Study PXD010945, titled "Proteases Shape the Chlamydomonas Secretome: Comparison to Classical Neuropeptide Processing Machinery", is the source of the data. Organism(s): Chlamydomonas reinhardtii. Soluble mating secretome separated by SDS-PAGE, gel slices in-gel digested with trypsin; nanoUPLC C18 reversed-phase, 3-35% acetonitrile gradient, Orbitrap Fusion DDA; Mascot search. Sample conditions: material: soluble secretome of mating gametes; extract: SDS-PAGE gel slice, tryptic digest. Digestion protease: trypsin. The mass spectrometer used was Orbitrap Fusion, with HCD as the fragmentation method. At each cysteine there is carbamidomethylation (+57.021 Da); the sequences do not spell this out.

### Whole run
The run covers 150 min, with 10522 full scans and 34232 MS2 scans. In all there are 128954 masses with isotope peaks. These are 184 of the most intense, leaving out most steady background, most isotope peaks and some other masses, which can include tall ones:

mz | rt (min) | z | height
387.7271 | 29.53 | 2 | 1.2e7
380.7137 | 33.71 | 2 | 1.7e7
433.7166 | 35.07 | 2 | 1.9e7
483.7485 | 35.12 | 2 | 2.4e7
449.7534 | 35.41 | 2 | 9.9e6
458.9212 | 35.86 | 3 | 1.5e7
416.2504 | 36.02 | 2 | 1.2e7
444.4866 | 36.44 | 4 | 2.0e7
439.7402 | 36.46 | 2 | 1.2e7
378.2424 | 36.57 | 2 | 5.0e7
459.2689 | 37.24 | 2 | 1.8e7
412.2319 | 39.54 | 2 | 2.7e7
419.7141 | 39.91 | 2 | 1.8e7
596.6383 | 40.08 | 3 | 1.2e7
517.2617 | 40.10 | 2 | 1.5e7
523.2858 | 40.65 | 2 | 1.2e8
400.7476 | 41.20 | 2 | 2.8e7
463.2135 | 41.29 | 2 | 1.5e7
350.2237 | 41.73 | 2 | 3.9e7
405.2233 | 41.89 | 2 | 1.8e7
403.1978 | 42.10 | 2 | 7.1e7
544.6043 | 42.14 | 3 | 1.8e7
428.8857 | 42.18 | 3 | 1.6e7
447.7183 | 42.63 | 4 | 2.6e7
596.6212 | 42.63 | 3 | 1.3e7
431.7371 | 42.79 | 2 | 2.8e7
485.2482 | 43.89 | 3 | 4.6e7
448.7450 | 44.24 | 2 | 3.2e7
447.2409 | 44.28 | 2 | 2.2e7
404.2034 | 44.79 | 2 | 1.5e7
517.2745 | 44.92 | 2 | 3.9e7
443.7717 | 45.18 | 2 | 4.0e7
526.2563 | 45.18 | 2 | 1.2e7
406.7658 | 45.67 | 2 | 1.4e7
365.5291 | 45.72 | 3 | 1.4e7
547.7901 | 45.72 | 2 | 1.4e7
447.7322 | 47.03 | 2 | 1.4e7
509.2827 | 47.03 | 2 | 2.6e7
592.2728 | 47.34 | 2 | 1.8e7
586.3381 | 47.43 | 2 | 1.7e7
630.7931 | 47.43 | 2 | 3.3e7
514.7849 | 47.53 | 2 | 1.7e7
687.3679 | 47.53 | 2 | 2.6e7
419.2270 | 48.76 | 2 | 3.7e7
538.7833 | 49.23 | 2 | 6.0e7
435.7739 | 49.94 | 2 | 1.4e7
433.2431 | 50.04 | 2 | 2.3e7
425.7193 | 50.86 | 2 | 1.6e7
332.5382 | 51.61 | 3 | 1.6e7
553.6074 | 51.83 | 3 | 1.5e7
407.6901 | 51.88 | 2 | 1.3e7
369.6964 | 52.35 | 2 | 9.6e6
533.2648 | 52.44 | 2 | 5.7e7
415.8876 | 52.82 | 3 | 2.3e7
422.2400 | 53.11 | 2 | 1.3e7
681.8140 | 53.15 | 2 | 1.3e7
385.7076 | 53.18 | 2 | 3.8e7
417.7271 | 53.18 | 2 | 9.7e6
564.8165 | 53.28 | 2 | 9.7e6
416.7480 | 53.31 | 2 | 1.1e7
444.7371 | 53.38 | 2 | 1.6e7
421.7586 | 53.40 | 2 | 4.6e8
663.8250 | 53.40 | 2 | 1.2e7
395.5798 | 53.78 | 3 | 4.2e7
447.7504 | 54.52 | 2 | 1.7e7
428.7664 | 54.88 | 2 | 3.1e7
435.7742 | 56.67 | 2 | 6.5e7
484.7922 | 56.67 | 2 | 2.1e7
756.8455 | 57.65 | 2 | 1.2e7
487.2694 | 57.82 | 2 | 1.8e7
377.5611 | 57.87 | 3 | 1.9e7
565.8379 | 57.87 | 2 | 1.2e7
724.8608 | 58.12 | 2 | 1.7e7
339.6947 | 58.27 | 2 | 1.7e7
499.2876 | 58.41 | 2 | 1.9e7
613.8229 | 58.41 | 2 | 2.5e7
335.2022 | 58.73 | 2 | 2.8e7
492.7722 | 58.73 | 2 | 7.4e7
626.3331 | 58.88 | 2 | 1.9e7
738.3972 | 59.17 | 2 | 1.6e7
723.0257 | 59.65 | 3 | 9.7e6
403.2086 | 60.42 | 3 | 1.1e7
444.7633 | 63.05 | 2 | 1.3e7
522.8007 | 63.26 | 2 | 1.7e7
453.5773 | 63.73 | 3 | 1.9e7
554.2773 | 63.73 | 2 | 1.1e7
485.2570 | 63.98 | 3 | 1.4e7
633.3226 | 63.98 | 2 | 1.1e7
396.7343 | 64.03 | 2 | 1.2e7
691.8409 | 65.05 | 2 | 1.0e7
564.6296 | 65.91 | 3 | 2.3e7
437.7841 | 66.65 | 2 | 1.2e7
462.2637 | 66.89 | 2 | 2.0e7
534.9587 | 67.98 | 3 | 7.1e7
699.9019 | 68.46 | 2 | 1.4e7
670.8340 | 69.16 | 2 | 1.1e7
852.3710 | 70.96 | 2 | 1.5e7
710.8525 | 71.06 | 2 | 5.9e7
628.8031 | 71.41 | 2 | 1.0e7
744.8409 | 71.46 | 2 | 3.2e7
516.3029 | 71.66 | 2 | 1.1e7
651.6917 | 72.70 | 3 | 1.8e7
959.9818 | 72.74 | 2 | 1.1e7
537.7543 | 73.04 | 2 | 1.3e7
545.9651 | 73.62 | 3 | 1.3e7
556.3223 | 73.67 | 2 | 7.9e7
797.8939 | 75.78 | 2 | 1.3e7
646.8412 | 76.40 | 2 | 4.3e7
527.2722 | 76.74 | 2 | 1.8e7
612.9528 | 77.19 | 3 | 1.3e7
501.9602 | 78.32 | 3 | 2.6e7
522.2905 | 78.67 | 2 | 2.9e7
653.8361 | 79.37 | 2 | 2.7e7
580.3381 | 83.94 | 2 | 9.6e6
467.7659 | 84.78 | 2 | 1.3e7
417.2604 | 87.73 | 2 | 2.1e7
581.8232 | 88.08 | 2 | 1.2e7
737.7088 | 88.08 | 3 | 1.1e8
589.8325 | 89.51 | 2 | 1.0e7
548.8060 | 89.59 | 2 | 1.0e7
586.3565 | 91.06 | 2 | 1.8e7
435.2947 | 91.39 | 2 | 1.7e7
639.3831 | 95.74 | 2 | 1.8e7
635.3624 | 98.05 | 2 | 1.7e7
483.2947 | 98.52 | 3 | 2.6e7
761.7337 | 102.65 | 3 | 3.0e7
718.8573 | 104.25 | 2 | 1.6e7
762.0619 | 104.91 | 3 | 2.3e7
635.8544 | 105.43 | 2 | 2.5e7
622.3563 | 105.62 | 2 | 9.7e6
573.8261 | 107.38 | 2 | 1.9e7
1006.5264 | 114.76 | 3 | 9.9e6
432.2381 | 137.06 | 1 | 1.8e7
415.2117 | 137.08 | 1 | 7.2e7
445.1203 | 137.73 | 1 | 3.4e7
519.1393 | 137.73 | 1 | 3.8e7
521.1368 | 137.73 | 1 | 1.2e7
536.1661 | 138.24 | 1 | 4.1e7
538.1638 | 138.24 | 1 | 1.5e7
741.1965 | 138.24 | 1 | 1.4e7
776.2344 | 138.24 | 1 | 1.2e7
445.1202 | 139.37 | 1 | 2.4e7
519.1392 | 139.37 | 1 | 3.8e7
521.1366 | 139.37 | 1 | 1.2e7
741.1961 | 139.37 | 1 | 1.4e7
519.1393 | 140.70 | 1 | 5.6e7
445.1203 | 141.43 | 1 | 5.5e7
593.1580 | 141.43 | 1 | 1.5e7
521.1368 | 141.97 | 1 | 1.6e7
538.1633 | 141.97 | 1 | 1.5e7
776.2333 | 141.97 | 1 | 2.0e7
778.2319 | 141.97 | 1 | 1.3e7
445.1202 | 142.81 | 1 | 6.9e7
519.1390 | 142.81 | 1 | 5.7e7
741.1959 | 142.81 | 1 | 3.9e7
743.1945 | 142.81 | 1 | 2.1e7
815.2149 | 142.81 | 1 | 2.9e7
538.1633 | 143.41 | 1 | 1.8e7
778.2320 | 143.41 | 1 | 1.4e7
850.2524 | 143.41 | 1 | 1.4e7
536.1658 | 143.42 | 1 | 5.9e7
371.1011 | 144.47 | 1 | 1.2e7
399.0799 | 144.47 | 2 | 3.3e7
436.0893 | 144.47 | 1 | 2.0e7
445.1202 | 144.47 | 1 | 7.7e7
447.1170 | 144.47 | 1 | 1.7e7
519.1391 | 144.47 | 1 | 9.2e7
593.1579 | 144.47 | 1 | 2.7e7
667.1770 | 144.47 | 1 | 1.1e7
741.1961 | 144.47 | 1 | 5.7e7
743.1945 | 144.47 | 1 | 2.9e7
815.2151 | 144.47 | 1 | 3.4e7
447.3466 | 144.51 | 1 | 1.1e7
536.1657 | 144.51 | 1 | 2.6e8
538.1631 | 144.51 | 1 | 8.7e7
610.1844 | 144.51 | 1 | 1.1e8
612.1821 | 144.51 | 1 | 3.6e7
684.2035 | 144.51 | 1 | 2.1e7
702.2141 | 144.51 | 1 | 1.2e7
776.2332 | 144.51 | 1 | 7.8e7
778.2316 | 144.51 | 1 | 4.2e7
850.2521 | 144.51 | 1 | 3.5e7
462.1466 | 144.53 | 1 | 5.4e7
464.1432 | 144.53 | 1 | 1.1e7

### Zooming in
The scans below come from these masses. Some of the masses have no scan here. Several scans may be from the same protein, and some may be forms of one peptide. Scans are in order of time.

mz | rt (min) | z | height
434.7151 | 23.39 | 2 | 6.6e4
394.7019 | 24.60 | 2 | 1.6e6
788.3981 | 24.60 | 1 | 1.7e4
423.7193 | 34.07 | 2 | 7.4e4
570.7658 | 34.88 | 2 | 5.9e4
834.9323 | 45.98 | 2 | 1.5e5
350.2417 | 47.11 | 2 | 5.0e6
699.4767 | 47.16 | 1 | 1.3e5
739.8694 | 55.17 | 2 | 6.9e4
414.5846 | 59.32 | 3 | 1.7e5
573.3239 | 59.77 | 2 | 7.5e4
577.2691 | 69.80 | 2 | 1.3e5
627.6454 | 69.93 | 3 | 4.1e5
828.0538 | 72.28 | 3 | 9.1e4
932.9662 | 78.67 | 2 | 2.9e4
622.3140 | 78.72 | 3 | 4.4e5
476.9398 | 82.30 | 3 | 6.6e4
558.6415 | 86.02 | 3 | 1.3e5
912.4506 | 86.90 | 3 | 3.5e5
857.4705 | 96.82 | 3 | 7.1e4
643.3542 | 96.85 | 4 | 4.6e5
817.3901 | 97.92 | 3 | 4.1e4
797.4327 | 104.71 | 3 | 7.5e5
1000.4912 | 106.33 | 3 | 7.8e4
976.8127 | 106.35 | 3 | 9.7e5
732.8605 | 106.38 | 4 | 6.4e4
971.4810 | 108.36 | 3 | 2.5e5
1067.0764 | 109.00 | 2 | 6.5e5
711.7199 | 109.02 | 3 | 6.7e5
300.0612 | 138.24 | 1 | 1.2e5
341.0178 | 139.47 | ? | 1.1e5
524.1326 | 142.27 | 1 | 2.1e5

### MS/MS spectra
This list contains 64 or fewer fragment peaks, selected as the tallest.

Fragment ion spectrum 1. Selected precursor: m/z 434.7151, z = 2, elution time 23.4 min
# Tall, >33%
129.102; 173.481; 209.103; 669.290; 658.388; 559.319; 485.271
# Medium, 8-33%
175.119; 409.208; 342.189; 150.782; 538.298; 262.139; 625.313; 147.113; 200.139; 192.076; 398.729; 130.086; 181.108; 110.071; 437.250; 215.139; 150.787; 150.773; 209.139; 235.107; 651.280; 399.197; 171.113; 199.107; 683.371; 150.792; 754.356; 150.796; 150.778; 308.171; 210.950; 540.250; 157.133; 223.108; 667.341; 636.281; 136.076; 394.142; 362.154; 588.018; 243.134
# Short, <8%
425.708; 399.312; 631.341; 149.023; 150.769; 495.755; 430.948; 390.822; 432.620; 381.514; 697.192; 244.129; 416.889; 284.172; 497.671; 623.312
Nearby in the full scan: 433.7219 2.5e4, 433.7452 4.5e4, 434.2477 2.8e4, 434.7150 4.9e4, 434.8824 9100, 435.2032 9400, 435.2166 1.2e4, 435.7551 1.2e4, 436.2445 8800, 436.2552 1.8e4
Rank 1: AKEMFDK
How sure: almost certain, 99%
Peak labels: y1-18 = 129.102; y1-17 = 130.086; y1 = 147.113; b2 = 200.139; y2-18 = 244.129; y2 = 262.139; y6^2 = 399.197; y3 = 409.208; precursor-18^2 = 425.708; y4 = 540.250; y5-18 = 651.280; y5 = 669.290

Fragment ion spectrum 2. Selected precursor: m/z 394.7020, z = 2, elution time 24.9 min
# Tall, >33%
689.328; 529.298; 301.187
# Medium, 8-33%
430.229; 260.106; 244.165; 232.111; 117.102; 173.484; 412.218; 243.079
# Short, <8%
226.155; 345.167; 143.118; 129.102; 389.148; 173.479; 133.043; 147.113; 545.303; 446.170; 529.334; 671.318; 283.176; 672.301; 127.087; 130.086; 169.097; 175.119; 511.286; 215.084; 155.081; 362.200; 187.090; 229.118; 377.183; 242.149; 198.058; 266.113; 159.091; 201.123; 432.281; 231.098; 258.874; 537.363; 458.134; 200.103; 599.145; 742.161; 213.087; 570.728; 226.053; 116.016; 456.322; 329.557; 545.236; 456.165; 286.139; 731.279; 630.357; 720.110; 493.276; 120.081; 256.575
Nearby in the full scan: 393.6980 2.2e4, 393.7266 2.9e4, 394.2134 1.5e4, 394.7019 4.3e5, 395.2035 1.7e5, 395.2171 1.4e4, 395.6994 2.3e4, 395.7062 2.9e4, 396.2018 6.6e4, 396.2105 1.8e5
Rank 1: VCVEGPK
How sure: almost certain, 99%
Peak labels: internal GP-28 = 127.087; y1-18 = 129.102; y1-17 = 130.086; immonium C(cam) = 133.043; y1 = 147.113; internal GP = 155.081; internal VE-28 = 201.123; y2-18 = 226.155; internal VE = 229.118; a2 = 232.111; y2 = 244.165; b2 = 260.106; y3-18 = 283.176; internal VEG = 286.139; y3 = 301.187; y6^2 = 345.167; internal CVE = 389.148; y4-18 = 412.218; y4 = 430.229; internal CVEG = 446.170; y5-18 = 511.286; y5 = 529.298; b5 = 545.236; y6-18 = 671.318; y6-17 = 672.301; y6 = 689.328

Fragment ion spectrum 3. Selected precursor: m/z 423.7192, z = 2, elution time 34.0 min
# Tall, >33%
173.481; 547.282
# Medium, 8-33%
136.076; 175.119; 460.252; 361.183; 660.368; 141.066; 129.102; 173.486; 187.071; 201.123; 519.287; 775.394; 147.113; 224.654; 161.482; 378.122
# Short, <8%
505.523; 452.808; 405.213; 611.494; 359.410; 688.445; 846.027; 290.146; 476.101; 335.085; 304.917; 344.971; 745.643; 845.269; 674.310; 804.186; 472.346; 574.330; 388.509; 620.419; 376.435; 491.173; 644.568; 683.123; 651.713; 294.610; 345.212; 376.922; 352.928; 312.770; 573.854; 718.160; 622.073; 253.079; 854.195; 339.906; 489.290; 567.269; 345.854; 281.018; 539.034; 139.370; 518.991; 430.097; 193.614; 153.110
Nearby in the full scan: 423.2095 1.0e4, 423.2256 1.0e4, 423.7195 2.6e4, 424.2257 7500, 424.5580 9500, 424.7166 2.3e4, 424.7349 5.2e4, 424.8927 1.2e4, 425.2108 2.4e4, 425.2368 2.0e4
Rank 1: ADLSVADR
How sure: almost certain, 99%
Peak labels: y1 = 175.119; b2 = 187.071; y2 = 290.146; y3 = 361.183; y4 = 460.252; y5 = 547.282; y6 = 660.368; y7 = 775.394

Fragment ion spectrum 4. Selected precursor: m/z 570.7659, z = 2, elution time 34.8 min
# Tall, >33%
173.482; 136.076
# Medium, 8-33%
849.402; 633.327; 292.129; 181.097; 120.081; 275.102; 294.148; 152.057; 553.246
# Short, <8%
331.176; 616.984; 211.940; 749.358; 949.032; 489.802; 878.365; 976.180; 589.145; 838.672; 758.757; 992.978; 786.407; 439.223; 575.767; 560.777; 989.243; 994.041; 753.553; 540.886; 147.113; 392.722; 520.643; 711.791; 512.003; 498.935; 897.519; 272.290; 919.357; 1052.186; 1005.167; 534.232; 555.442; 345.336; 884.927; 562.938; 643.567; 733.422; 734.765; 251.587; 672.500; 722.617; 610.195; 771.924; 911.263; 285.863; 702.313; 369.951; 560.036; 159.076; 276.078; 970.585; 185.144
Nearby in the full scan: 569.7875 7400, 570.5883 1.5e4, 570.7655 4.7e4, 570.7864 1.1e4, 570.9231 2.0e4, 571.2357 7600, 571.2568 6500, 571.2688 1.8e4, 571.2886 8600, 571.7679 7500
Rank 1: YQTDPEIM(ox)K
How sure: almost certain, 99%
Peak labels: immonium Y = 136.076; y1 = 147.113; b2-17 = 275.102; b2 = 292.129; y2 = 294.148; y5 = 633.327; y7 = 849.402

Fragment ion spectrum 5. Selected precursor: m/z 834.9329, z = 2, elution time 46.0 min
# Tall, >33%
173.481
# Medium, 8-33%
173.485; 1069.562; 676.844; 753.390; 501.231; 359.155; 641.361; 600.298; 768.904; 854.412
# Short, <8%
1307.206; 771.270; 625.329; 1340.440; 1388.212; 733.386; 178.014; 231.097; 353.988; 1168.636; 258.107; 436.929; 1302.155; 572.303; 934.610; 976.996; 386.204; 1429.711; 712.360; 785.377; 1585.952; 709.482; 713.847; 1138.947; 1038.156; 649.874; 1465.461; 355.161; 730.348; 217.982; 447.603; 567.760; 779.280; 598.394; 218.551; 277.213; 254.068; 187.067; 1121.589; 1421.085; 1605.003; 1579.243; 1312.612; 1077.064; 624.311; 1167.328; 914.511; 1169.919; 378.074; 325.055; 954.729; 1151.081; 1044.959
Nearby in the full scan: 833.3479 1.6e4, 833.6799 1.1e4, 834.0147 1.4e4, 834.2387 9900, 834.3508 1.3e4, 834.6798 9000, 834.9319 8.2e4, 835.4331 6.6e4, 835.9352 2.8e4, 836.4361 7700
Rank 1: AATEQVGQDKPVQIAN
How sure: highly likely, 90%
Peak labels: b4-18 = 355.161; b5 = 501.231; a6 = 572.303; b6 = 600.298; y6 = 641.361; b13^2 = 676.844; b14^2 = 733.386; b15^2 = 768.904; b8 = 785.377; y10 = 1069.562; y11 = 1168.636

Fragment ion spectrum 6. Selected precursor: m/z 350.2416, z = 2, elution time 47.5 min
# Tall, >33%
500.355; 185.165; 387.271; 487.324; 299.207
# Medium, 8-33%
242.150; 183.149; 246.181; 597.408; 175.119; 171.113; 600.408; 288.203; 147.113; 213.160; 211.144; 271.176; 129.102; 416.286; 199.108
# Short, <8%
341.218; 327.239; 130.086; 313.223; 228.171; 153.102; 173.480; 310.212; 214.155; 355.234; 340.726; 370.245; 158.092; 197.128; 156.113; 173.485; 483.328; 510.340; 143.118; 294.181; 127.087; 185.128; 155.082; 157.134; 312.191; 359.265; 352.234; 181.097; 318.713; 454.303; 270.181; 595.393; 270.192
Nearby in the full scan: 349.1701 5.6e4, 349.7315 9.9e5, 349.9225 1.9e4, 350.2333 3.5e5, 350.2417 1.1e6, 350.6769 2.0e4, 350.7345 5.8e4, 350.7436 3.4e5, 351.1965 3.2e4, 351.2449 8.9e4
Rank 1: VIAGIVK
How sure: almost certain, 99%
Peak labels: y1-18 = 129.102; y1-17 = 130.086; y1 = 147.113; a2 = 185.165; b2 = 213.160; y2-18 = 228.171; internal IAG = 242.150; y2 = 246.181; internal GIV = 270.181; a4 = 313.223; b4 = 341.218; internal IAGI = 355.234; y3 = 359.265; y4 = 416.286; b5 = 454.303; y5 = 487.324; y6 = 600.408

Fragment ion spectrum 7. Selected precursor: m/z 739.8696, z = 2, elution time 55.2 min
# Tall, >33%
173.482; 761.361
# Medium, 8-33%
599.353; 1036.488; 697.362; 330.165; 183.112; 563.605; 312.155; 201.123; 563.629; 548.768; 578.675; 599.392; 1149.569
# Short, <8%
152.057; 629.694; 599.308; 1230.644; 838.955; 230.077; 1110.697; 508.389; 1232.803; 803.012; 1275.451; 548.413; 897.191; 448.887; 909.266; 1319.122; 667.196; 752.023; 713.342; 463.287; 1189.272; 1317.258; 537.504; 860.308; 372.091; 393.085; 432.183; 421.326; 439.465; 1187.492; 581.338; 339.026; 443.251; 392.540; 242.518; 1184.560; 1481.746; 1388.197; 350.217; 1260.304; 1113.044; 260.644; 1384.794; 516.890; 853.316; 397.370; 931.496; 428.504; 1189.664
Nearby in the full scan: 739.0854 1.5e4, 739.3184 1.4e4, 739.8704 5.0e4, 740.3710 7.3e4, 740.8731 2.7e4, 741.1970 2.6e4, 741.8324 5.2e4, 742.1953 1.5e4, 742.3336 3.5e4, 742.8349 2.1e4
Rank 1: VTEIFQPQM(ox)GGQK
How sure: highly likely, 90%
Peak labels: b2-18 = 183.112; b2 = 201.123; b3-18 = 312.155; b3 = 330.165; b4 = 443.251; y7-64 = 697.362; y7 = 761.361; y9 = 1036.488; y10 = 1149.569

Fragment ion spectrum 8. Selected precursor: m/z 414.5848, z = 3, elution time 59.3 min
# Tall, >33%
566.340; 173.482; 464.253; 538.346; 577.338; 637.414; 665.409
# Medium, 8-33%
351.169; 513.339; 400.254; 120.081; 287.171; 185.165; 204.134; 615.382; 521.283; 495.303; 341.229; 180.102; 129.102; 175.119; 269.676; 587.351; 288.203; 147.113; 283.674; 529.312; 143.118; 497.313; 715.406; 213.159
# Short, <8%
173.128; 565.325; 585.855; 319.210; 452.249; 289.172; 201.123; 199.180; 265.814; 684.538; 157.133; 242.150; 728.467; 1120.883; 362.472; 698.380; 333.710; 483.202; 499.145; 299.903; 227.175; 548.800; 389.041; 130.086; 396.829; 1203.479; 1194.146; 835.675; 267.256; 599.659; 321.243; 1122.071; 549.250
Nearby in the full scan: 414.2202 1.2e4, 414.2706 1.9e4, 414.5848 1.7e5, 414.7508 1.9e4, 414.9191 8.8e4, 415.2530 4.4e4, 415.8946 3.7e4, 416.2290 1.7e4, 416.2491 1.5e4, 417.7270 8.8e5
Rank 1: ALRPGAVILM(ox)GK
How sure: almost certain, 99%
Peak labels: y1-18 = 129.102; y1-17 = 130.086; y1 = 147.113; a2 = 157.133; y2 = 204.134; b6^2 = 283.674; y3-64 = 287.171; y5^2 = 289.172; b3 = 341.229; y3 = 351.169; y4-64 = 400.254; y4 = 464.253; b5 = 495.303; y10-64^2 = 497.313; y5-64 = 513.339; y10^2 = 529.312; a6 = 538.346; b6 = 566.340; y5 = 577.338; y11^2 = 585.855; a7 = 637.414; b7 = 665.409

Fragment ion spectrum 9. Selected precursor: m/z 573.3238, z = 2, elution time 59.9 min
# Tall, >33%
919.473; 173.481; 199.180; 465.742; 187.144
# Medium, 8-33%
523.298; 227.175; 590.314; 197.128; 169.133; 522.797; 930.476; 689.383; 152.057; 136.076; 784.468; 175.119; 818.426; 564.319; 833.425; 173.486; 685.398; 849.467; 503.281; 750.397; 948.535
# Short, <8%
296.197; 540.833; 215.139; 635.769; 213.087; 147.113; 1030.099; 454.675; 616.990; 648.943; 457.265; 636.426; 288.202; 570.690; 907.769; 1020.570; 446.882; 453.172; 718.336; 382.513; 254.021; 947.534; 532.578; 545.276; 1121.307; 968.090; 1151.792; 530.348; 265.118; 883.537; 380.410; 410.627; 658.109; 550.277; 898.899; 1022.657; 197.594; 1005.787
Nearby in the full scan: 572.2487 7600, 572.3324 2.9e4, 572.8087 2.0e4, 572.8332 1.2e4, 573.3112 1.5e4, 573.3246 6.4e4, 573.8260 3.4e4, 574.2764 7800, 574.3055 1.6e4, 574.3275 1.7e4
Rank 1: IITEVSNLEK
How sure: almost certain, 99%
Peak labels: y1 = 147.113; a2 = 199.180; b2 = 227.175; b4 = 457.265; y4 = 503.281; precursor-18^2 = 564.319; y5 = 590.314; y6 = 689.383; y7 = 818.426; y8 = 919.473

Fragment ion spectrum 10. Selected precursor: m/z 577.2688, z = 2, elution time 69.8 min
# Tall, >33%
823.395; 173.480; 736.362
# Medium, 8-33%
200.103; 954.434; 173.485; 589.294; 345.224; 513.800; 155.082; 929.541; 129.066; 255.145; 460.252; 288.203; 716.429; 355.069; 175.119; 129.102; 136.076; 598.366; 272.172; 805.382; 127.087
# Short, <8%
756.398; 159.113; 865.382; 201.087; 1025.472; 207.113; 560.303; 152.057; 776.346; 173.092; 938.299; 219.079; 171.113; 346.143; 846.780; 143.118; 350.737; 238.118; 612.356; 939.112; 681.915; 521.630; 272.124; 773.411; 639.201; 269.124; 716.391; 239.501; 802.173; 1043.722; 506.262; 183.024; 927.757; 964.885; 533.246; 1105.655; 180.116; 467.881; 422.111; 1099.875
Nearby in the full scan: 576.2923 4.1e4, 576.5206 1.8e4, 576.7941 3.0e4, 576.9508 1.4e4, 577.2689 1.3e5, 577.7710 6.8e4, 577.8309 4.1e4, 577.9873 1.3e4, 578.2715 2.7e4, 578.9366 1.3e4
Rank 1: AGAMSFEDGLR
How sure: almost certain, 99%
Peak labels: b2 = 129.066; internal GL-28 = 143.118; internal GL = 171.113; y1 = 175.119; b3 = 200.103; internal MS = 219.079; y2 = 288.203; y3 = 345.224; y4 = 460.252; y5 = 589.294; y6 = 736.362; y7-18 = 805.382; y7 = 823.395; y8 = 954.434; y9 = 1025.472

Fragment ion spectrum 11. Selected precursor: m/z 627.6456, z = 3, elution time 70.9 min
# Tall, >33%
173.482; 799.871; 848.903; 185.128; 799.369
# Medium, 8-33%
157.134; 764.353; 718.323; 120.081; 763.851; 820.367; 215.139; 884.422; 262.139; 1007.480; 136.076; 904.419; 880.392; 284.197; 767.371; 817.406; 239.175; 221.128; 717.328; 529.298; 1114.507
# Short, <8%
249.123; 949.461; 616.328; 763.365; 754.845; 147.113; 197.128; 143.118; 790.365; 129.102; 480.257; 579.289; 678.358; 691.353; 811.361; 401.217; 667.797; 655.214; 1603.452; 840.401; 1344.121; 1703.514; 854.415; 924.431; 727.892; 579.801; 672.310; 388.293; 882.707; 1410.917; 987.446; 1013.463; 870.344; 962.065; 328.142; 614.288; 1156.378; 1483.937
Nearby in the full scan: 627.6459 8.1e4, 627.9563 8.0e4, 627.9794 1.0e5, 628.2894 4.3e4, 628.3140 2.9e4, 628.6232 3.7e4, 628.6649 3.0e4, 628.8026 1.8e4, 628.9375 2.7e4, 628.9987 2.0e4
Rank 1: LAVAGAFHTSYM(ox)SPAVDK
How sure: almost certain, 99%
Peak labels: immonium F = 120.081; y1-18 = 129.102; immonium Y = 136.076; y1 = 147.113; a2 = 157.134; b2 = 185.128; y2 = 262.139; b3 = 284.197; y5 = 529.298; y6 = 616.328; y14-18^2 = 754.845; y7 = 763.365; y14^2 = 763.851; y14^2 13C = 764.353; y15-64^2 = 767.371; y15-18^2 = 790.365; y15^2 = 799.369; y15^2 13C = 799.871; y16^2 = 848.903; y17^2 = 884.422; y9-64 = 949.461; y9 = 1013.463; y10 = 1114.507

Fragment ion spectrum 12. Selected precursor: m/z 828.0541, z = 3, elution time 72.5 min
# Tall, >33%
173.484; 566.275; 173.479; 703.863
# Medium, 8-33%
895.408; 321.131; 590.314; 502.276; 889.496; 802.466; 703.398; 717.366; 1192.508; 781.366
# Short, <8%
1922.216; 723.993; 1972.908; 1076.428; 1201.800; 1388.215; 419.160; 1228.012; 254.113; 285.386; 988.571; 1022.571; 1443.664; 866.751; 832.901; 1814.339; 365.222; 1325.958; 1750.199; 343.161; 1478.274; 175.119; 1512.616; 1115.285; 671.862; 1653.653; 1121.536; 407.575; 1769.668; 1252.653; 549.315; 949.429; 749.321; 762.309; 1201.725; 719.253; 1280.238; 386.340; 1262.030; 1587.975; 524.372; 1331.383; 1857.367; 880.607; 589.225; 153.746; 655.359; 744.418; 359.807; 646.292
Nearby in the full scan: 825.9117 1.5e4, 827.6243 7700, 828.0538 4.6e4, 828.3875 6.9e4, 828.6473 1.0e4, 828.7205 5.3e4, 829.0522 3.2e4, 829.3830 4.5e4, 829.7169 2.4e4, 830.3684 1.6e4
Rank 1: GESM(ox)QAAADAQPSSM(ox)VSVIGLDSAK
How sure: highly likely, 90%
Peak labels: y6 = 590.314; y14-64^2 = 671.862; y7 = 703.398; y14^2 = 703.863; b8 = 762.309; y8 = 802.466; y9 = 889.496; y10 = 988.571; b11 = 1076.428

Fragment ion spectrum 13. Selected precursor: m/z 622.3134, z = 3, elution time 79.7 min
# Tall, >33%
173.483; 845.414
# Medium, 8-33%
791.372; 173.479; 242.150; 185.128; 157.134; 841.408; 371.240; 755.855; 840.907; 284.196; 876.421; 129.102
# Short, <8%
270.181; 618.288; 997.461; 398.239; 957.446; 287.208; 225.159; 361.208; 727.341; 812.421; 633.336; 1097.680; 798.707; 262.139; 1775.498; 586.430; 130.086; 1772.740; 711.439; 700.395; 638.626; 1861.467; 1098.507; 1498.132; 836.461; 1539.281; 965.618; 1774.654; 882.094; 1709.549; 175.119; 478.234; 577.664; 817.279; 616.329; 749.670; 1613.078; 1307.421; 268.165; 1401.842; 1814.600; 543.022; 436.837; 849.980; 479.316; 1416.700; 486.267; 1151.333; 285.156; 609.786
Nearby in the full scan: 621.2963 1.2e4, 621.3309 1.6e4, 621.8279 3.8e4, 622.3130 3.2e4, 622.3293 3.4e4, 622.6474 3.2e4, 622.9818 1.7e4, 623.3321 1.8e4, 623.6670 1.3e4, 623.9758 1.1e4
Compared with scan 11, this peptide measures about 16.00 Da lighter. Shared peaks include scan 11's b2, b3, y2 and y6. Moved by the same mass, divided by the ion's charge: scan 11's y9 to 997.461, y10 to 1098.507, y14^2 to 755.855, y15^2 to 791.372, y16^2 to 840.907.
Rank 1: LAVAGAFHTSYMSPAVDK
How sure: almost certain, 99%
Peak labels: y1-18 = 129.102; y1-17 = 130.086; a2 = 157.134; b2 = 185.128; internal AVA = 242.150; y2 = 262.139; internal PAV = 268.165; b3 = 284.196; y3 = 361.208; y6 = 616.329; y11^2 = 618.288; y13^2 = 727.341; y14^2 = 755.855; y15^2 = 791.372; y16^2 = 840.907; y16^2 13C = 841.408; y17^2 = 876.421; y9 = 997.461; y10 = 1098.507
Looks chimeric with: GVIQPDFDPVR/2 at m/z 621.83, with y1 = 175.119; b3 = 270.181; y3 = 371.240; b4 = 398.239; y4 = 486.267; y5 = 633.336; y7 = 845.414

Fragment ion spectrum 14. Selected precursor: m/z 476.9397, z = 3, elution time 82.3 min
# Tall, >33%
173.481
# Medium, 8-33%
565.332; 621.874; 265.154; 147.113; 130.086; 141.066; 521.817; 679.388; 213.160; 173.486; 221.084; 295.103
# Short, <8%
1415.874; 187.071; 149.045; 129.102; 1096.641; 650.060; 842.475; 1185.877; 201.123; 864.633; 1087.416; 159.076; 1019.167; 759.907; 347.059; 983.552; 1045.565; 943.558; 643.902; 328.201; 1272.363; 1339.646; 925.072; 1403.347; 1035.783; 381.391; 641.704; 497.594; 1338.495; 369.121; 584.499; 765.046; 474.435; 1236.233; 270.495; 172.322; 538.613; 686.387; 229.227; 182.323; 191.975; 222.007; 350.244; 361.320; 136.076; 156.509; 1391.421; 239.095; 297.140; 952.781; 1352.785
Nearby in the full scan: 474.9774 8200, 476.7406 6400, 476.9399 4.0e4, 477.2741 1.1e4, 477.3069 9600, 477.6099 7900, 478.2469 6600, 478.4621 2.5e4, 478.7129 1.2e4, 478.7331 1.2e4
Rank 1: ADLSVADRVELLK
How sure: almost certain, 98%
Peak labels: y1-18 = 129.102; y1-17 = 130.086; y1 = 147.113; a2 = 159.076; b2 = 187.071; y9^2 = 521.817; y10^2 = 565.332; y11^2 = 621.874; y12^2 = 679.388; y8 = 943.558

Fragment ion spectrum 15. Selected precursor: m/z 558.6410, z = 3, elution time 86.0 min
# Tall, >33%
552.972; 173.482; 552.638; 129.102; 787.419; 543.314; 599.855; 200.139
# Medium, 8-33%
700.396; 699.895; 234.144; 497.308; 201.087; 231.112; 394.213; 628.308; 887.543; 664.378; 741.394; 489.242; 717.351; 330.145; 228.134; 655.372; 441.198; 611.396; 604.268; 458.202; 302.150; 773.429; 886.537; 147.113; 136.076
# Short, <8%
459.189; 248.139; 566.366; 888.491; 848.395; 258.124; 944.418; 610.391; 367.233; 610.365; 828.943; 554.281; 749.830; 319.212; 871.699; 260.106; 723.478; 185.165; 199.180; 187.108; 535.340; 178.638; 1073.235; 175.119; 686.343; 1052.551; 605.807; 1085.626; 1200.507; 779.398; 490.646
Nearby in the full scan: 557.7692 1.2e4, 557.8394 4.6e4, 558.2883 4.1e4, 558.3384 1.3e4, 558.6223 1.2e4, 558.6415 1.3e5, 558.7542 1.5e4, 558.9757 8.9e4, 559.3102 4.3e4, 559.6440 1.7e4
Rank 1: QFAELGLKPEDVISK
How sure: almost certain, 99%
Peak labels: y1-18 = 129.102; y1 = 147.113; internal AE = 201.087; y2 = 234.144; a2 = 248.139; b2-18 = 258.124; b3-17 = 330.145; y7^2 = 394.213; internal PEDV = 441.198; b4-18 = 458.202; b4-17 = 459.189; y10^2 = 543.314; precursor-18^3 = 552.638; precursor-18^3 13C = 552.972; internal PEDVI = 554.281; y11^2 = 599.855; b11-18^2 = 605.807; b6-18 = 628.308; y12-18^2 = 655.372; y12^2 = 664.378; y13^2 = 699.895; y13^2 13C = 700.396; b7-18 = 741.394; y14^2 = 773.429; y7 = 787.419; y10 = 1085.626
Looks chimeric with: AKPIGVMQMLDQGER/3 at m/z 558.29, with y1 = 175.119; b2 = 200.139; y4 = 489.242; b6 = 566.366; y5 = 604.268; y6 = 717.351; y7 = 848.395

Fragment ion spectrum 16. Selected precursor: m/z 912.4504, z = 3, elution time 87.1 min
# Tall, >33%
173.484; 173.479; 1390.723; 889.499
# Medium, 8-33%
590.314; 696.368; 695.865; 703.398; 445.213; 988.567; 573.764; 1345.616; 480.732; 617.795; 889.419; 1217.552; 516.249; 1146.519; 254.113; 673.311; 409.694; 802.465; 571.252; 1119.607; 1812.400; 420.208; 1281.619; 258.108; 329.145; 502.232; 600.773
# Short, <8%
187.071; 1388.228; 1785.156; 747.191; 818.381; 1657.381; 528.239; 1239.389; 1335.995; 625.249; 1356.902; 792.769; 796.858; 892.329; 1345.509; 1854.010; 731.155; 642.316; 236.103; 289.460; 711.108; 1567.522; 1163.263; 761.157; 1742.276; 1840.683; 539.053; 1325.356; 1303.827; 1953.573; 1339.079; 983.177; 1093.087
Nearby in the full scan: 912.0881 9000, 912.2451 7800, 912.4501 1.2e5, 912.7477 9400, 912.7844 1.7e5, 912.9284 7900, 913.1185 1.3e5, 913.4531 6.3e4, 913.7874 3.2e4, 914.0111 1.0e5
Compared with scan 12, the neutral mass is about 253.19 Da heavier. The peaks in common include scan 12's y6, y7, y8, y9 and y10.
Rank 1: LRGESM(ox)QAAADAQPSSMVSVIGLDSAK
How sure: almost certain, 99%
Peak labels: internal GE = 187.071; internal AAD = 258.108; internal AAAD = 329.145; b7^2 = 409.694; y4 = 420.208; b8^2 = 445.213; b9^2 = 480.732; internal PSSMV = 502.232; b10^2 = 516.249; b11^2 = 573.764; y6 = 590.314; b12-17^2 = 600.773; b13^2 = 673.311; y14^2 = 695.865; y14^2 13C = 696.368; y7 = 703.398; y8 = 802.465; b7 = 818.381; b8 = 889.419; y9 = 889.499; y10 = 988.567; y11 = 1119.607; b11 = 1146.519; b12 = 1217.552; b13-64 = 1281.619; b13 = 1345.616; y14 = 1390.723

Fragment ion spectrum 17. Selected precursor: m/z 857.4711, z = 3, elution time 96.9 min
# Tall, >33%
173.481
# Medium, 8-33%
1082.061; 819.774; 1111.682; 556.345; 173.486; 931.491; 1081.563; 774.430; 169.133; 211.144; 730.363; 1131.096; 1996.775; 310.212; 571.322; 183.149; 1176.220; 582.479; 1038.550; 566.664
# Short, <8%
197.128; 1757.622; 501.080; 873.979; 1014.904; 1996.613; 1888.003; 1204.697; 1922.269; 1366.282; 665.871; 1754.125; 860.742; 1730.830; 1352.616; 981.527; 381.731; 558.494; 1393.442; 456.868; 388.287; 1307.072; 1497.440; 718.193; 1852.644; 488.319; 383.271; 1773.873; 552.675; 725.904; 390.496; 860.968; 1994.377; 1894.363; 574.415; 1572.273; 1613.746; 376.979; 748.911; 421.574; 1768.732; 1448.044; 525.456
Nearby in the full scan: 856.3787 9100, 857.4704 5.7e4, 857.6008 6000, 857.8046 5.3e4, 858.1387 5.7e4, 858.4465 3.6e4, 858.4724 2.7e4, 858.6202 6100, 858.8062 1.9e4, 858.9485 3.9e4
Rank 1: IPVVSNVDAQPHSDPAVIKDILSR
How sure: highly likely, 90%
Peak labels: a2 = 183.149; b2 = 211.144; b3 = 310.212; y4 = 488.319; y10^2 = 556.345; y13^2 = 725.904; b14^2 = 730.363; y14^2 = 774.430; y23^3 = 819.774; y16^2 = 873.979; y17^2 = 931.491; y20^2 = 1081.563; y20^2 13C = 1082.061; y10 = 1111.682; y21^2 = 1131.096

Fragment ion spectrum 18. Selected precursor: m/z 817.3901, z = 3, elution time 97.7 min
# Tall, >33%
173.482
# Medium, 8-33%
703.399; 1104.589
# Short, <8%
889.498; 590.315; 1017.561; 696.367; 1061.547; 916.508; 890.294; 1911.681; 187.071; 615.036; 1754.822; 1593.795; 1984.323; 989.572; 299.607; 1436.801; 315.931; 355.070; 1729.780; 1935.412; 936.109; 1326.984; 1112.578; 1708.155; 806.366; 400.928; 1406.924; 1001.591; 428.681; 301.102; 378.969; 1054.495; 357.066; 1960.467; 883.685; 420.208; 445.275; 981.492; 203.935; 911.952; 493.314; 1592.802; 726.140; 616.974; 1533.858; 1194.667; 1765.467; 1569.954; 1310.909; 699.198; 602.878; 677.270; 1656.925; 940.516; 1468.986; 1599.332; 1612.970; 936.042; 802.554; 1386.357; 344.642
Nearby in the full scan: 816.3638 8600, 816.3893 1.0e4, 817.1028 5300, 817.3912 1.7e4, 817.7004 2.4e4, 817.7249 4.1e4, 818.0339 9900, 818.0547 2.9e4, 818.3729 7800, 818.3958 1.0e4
Against scan 12, the neutral mass is about 31.99 Da lighter. The peaks in common include scan 12's y6, y7 and y9.
Rank 1: GESMQAAADAQPSSMVSVIGLDSAK
How sure: about even, 60%
Peak labels: b2 = 187.071; y4 = 420.208; y6 = 590.315; y7 = 703.399; y9 = 889.498

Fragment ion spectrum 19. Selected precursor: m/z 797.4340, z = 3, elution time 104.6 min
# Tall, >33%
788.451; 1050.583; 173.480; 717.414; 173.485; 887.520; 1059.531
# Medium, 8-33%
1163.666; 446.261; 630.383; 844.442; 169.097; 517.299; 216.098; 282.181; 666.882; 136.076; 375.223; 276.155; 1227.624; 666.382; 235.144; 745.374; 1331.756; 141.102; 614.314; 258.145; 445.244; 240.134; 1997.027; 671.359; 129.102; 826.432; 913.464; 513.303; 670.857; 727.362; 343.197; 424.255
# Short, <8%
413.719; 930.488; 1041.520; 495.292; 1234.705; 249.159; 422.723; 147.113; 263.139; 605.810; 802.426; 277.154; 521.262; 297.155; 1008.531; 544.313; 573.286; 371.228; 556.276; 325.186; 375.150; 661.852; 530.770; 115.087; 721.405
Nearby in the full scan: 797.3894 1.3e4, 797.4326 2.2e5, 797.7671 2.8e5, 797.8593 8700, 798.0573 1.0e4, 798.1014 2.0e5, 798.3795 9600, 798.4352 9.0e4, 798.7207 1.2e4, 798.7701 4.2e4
Rank 1: EKLDSTAVSQPAIYVASLAAVEK
How sure: almost certain, 99%
Peak labels: y1-18 = 129.102; immonium Y = 136.076; internal PA-28 = 141.102; y1 = 147.113; internal PA = 169.097; internal SQ = 216.098; internal YV-28 = 235.144; b2-18 = 240.134; internal IY-28 = 249.159; b2 = 258.145; internal YV = 263.139; y2 = 276.155; internal IY = 277.154; internal PAI = 282.181; internal QPA = 297.155; internal ASLA = 343.197; b3 = 371.228; internal DSTA = 375.150; y3 = 375.223; b8-18^2 = 413.719; b8^2 = 422.723; internal PAIY = 445.244; y4 = 446.261; y5 = 517.299; b10-18^2 = 521.262; internal PAIYV = 544.313; b5 = 573.286; b12^2 = 614.314; y6 = 630.383; b13-18^2 = 661.852; y13^2 = 666.382; y13^2 13C = 666.882; b13^2 = 670.857; b13^2 13C = 671.359; y7 = 717.414; y14-18^2 = 721.405; b7-18 = 727.362; b7 = 745.374; y8 = 788.451; b8-18 = 826.432; b8 = 844.442; y9 = 887.520; b9-18 = 913.464; b20^2 = 1008.531; b10-18 = 1041.520; y10 = 1050.583; b10 = 1059.531; y11 = 1163.666; b12 = 1227.624; y12 = 1234.705; y13 = 1331.756

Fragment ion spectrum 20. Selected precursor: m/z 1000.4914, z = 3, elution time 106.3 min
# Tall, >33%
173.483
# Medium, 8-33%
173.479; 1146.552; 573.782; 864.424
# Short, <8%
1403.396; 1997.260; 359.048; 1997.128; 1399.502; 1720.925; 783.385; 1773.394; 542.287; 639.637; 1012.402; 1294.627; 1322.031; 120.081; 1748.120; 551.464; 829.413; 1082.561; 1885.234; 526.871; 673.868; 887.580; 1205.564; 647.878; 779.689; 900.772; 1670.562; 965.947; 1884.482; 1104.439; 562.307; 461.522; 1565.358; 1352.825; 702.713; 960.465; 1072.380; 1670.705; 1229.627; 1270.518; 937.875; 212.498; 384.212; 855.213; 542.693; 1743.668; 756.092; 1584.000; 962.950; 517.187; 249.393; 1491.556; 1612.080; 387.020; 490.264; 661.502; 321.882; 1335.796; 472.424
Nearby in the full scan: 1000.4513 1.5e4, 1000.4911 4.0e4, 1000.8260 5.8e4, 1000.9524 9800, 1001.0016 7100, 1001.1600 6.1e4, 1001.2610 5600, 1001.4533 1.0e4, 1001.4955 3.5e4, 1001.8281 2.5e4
Rank 1: ASGDDAFANYKPTIAALFPGQGAQSVGM(ox)AK
How sure: about even, 60%
Peak labels: immonium F = 120.081; b6 = 517.187; y12^2 = 573.782; y9 = 864.424; b10 = 1012.402; y12-64 = 1082.561; y12 = 1146.552; y13-64 = 1229.627

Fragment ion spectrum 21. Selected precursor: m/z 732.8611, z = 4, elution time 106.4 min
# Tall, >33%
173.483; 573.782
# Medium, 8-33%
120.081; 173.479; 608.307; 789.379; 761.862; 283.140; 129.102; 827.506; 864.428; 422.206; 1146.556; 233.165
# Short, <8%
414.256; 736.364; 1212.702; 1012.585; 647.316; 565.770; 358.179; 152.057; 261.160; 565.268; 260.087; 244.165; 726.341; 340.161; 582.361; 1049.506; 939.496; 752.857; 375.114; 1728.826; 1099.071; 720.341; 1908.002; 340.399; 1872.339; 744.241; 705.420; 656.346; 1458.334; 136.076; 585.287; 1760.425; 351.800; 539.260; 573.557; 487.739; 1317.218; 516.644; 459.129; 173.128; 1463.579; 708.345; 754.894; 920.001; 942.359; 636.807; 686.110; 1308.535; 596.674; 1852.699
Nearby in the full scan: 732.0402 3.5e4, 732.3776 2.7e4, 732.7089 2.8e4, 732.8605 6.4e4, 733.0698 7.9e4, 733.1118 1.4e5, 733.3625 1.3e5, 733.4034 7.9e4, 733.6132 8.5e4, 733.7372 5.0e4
Rank 1: SGDDAFANYKPTIAALFPGQGAQSVGM(ox)AK
How sure: highly likely, 90%
Peak labels: immonium F = 120.081; y1-18 = 129.102; immonium Y = 136.076; b3 = 260.087; internal PGQ = 283.140; internal PGQG = 340.161; b4 = 375.114; y4 = 422.206; y10-18^2 = 487.739; internal PGQGAQ = 539.260; y12-17^2 = 565.268; y12-17^2 13C = 565.770; y12^2 = 573.782; y6 = 608.307; y13^2 = 647.316; b14^2 = 726.341; y7 = 736.364; b15-18^2 = 752.857; b15^2 = 761.862; y9 = 864.428; y11 = 1049.506; y12 = 1146.556

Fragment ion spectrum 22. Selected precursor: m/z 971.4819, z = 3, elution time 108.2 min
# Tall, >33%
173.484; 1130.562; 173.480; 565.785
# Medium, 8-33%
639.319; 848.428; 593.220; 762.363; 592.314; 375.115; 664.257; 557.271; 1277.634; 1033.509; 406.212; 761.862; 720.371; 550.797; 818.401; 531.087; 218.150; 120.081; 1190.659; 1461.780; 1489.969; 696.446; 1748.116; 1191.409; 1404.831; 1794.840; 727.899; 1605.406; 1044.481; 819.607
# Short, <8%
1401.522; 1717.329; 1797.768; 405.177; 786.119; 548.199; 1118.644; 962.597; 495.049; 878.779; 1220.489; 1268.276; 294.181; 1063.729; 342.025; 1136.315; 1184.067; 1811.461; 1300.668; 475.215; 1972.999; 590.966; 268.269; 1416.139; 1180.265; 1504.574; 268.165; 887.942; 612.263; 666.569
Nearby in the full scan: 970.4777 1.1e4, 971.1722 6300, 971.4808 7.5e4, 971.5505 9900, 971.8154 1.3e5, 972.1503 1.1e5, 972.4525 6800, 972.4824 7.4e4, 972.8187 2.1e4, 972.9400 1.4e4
Relative to scan 21, this peptide measures about 15.99 Da lighter. The peaks in common include scan 21's b4 and b15^2. Shifted by that mass: scan 21's y4 to 406.212, y6 to 592.314, y7 to 720.371, y9 to 848.428, y11 to 1033.509.
Rank 1: SGDDAFANYKPTIAALFPGQGAQSVGMAK
How sure: highly likely, 90%
Peak labels: immonium F = 120.081; y2 = 218.150; b4 = 375.115; internal DAFA = 405.177; y4 = 406.212; y12-17^2 = 557.271; y12^2 = 565.785; y6 = 592.314; b6 = 593.220; y13^2 = 639.319; b7 = 664.257; y7 = 720.371; b15^2 = 761.862; b15^2 13C = 762.363; b16^2 = 818.401; y9 = 848.428; y11 = 1033.509; y12 = 1130.562; y13 = 1277.634

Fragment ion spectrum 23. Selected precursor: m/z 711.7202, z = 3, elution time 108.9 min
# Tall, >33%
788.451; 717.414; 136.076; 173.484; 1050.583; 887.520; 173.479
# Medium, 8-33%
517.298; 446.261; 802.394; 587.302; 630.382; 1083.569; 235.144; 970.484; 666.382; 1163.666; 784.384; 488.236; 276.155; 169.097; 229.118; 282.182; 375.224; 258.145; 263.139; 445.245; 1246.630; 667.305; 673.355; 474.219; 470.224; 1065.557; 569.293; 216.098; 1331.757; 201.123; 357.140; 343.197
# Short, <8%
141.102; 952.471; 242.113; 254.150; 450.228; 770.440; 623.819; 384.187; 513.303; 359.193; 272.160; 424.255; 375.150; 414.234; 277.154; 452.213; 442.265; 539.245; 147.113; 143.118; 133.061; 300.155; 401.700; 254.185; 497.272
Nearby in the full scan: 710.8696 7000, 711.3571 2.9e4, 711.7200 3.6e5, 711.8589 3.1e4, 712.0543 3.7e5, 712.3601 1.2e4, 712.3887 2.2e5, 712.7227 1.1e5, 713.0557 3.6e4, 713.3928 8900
Against scan 19, the neutral mass is about 257.14 Da lighter. Shared peaks include that scan's y6, y7, y8, y9, y10, y11, y13 and y13^2. Shifted by that mass: scan 19's b7 to 488.236 (b5 here), b8 to 587.302 (b6 here), b10 to 802.394 (b8 here), b12 to 970.484 (b10 here).
Rank 1: LDSTAVSQPAIYVASLAAVEK
How sure: almost certain, 99%
Peak labels: immonium Y = 136.076; internal PA-28 = 141.102; y1 = 147.113; internal PA = 169.097; a2 = 201.123; internal SQ = 216.098; b2 = 229.118; internal YV-28 = 235.144; internal TAV-18 = 254.150; y2-18 = 258.145; internal YV = 263.139; internal TAV = 272.160; y2 = 276.155; internal IY = 277.154; internal PAI = 282.182; internal AVE = 300.155; internal ASLA = 343.197; internal STAV = 359.193; internal DSTA = 375.150; y3 = 375.224; internal SQPA = 384.187; internal PAIY = 445.245; y4 = 446.261; b5-18 = 470.224; b5 = 488.236; y5 = 517.298; b6-18 = 569.293; b6 = 587.302; y6 = 630.382; y13^2 = 666.382; y7 = 717.414; y8-18 = 770.440; b8-18 = 784.384; y8 = 788.451; b8 = 802.394; y9 = 887.520; b10-18 = 952.471; b10 = 970.484; y10 = 1050.583; b11-18 = 1065.557; b11 = 1083.569; y11 = 1163.666; b12 = 1246.630; y13 = 1331.757

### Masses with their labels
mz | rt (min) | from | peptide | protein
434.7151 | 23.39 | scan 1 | AKEMFDK | Malonyl-CoA:ACP transacylase (MAT) domain-containing protein (A0A2K3CY26)
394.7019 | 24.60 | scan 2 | VCVEGPK | Malonyl-CoA:ACP transacylase (MAT) domain-containing protein (A0A2K3CY26)
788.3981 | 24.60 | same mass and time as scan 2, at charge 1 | VCVEGPK | Malonyl-CoA:ACP transacylase (MAT) domain-containing protein (A0A2K3CY26)
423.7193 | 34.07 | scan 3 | ADLSVADR | C3H1-type domain-containing protein (A0A2K3D8C6)
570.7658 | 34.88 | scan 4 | YQTDPEIM(ox)K | Protein TIC 40, chloroplastic (A0A2K3D2S0)
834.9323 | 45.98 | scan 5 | AATEQVGQDKPVQIAN | Malonyl-CoA:ACP transacylase (MAT) domain-containing protein (A0A2K3CY26)
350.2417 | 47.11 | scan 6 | VIAGIVK | Malonyl-CoA:ACP transacylase (MAT) domain-containing protein (A0A2K3CY26)
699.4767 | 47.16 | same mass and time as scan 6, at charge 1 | VIAGIVK | Malonyl-CoA:ACP transacylase (MAT) domain-containing protein (A0A2K3CY26)
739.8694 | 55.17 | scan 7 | VTEIFQPQM(ox)GGQK | Protein TIC 40, chloroplastic (A0A2K3D2S0)
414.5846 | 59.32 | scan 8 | ALRPGAVILM(ox)GK | 60S acidic ribosomal protein P0 (A8J5Z0)
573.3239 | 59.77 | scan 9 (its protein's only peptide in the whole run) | IITEVSNLEK | TPM domain-containing protein (A8JDW2) (rests on one peptide)
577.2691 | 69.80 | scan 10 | AGAMSFEDGLR | Malonyl-CoA:ACP transacylase (MAT) domain-containing protein (A0A2K3CY26)
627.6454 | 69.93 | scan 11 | LAVAGAFHTSYM(ox)SPAVDK | Malonyl-CoA:ACP transacylase (MAT) domain-containing protein (A0A2K3CY26)
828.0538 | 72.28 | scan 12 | GESM(ox)QAAADAQPSSM(ox)VSVIGLDSAK | Malonyl-CoA:ACP transacylase (MAT) domain-containing protein (A0A2K3CY26)
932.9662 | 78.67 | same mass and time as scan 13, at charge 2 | LAVAGAFHTSYMSPAVDK | Malonyl-CoA:ACP transacylase (MAT) domain-containing protein (A0A2K3CY26)
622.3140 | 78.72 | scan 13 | LAVAGAFHTSYMSPAVDK | Malonyl-CoA:ACP transacylase (MAT) domain-containing protein (A0A2K3CY26)
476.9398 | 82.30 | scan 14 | ADLSVADRVELLK | C3H1-type domain-containing protein (A0A2K3D8C6)
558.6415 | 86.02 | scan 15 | QFAELGLKPEDVISK | Protein TIC 40, chloroplastic (A0A2K3D2S0)
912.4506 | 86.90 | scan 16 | LRGESM(ox)QAAADAQPSSMVSVIGLDSAK | Malonyl-CoA:ACP transacylase (MAT) domain-containing protein (A0A2K3CY26)
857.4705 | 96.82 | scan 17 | IPVVSNVDAQPHSDPAVIKDILSR | Malonyl-CoA:ACP transacylase (MAT) domain-containing protein (A0A2K3CY26)
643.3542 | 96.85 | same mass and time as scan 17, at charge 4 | IPVVSNVDAQPHSDPAVIKDILSR | Malonyl-CoA:ACP transacylase (MAT) domain-containing protein (A0A2K3CY26)
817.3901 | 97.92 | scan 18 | GESMQAAADAQPSSMVSVIGLDSAK (uncertain) | Malonyl-CoA:ACP transacylase (MAT) domain-containing protein (A0A2K3CY26), if the peptide is right
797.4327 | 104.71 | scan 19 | EKLDSTAVSQPAIYVASLAAVEK | Malonyl-CoA:ACP transacylase (MAT) domain-containing protein (A0A2K3CY26)
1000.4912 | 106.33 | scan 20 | ASGDDAFANYKPTIAALFPGQGAQSVGM(ox)AK (uncertain) | Malonyl-CoA:ACP transacylase (MAT) domain-containing protein (A0A2K3CY26), if the peptide is right
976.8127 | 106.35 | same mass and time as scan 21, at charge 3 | SGDDAFANYKPTIAALFPGQGAQSVGM(ox)AK | Malonyl-CoA:ACP transacylase (MAT) domain-containing protein (A0A2K3CY26)
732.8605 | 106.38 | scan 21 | SGDDAFANYKPTIAALFPGQGAQSVGM(ox)AK | Malonyl-CoA:ACP transacylase (MAT) domain-containing protein (A0A2K3CY26)
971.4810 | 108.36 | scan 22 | SGDDAFANYKPTIAALFPGQGAQSVGMAK | Malonyl-CoA:ACP transacylase (MAT) domain-containing protein (A0A2K3CY26)
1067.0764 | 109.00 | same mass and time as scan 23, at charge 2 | LDSTAVSQPAIYVASLAAVEK | Malonyl-CoA:ACP transacylase (MAT) domain-containing protein (A0A2K3CY26)
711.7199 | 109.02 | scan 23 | LDSTAVSQPAIYVASLAAVEK | Malonyl-CoA:ACP transacylase (MAT) domain-containing protein (A0A2K3CY26)
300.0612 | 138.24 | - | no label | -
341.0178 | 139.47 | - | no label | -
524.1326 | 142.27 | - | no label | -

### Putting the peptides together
- Scans 1, 2, 5, 6, 10, 11, 12, 13, 16, 17, 19, 21, 22 and 23: 12 peptides of Malonyl-CoA:ACP transacylase (MAT) domain-containing protein (CHLRE_14g621650v5, A0A2K3CY26). These scans cover residues 34-62, 71-77, 89-118, 148-158, 162-188, 195-210, 244-261, 276-299 and 330-336 of its 349 residues. Scans 18 and 20 may belong here too.
- Scans 3 and 14: 2 peptides of C3H1-type domain-containing protein (CHLRE_11g476200v5, A0A2K3D8C6). These scans cover residues 736-748 of its 831 residues.
- Scans 4, 7 and 15: 3 peptides of Protein TIC 40, chloroplastic (CHLRE_12g508000v5, A0A2K3D2S0). These scans cover residues 340-354, 387-395 and 400-412 of its 412 residues.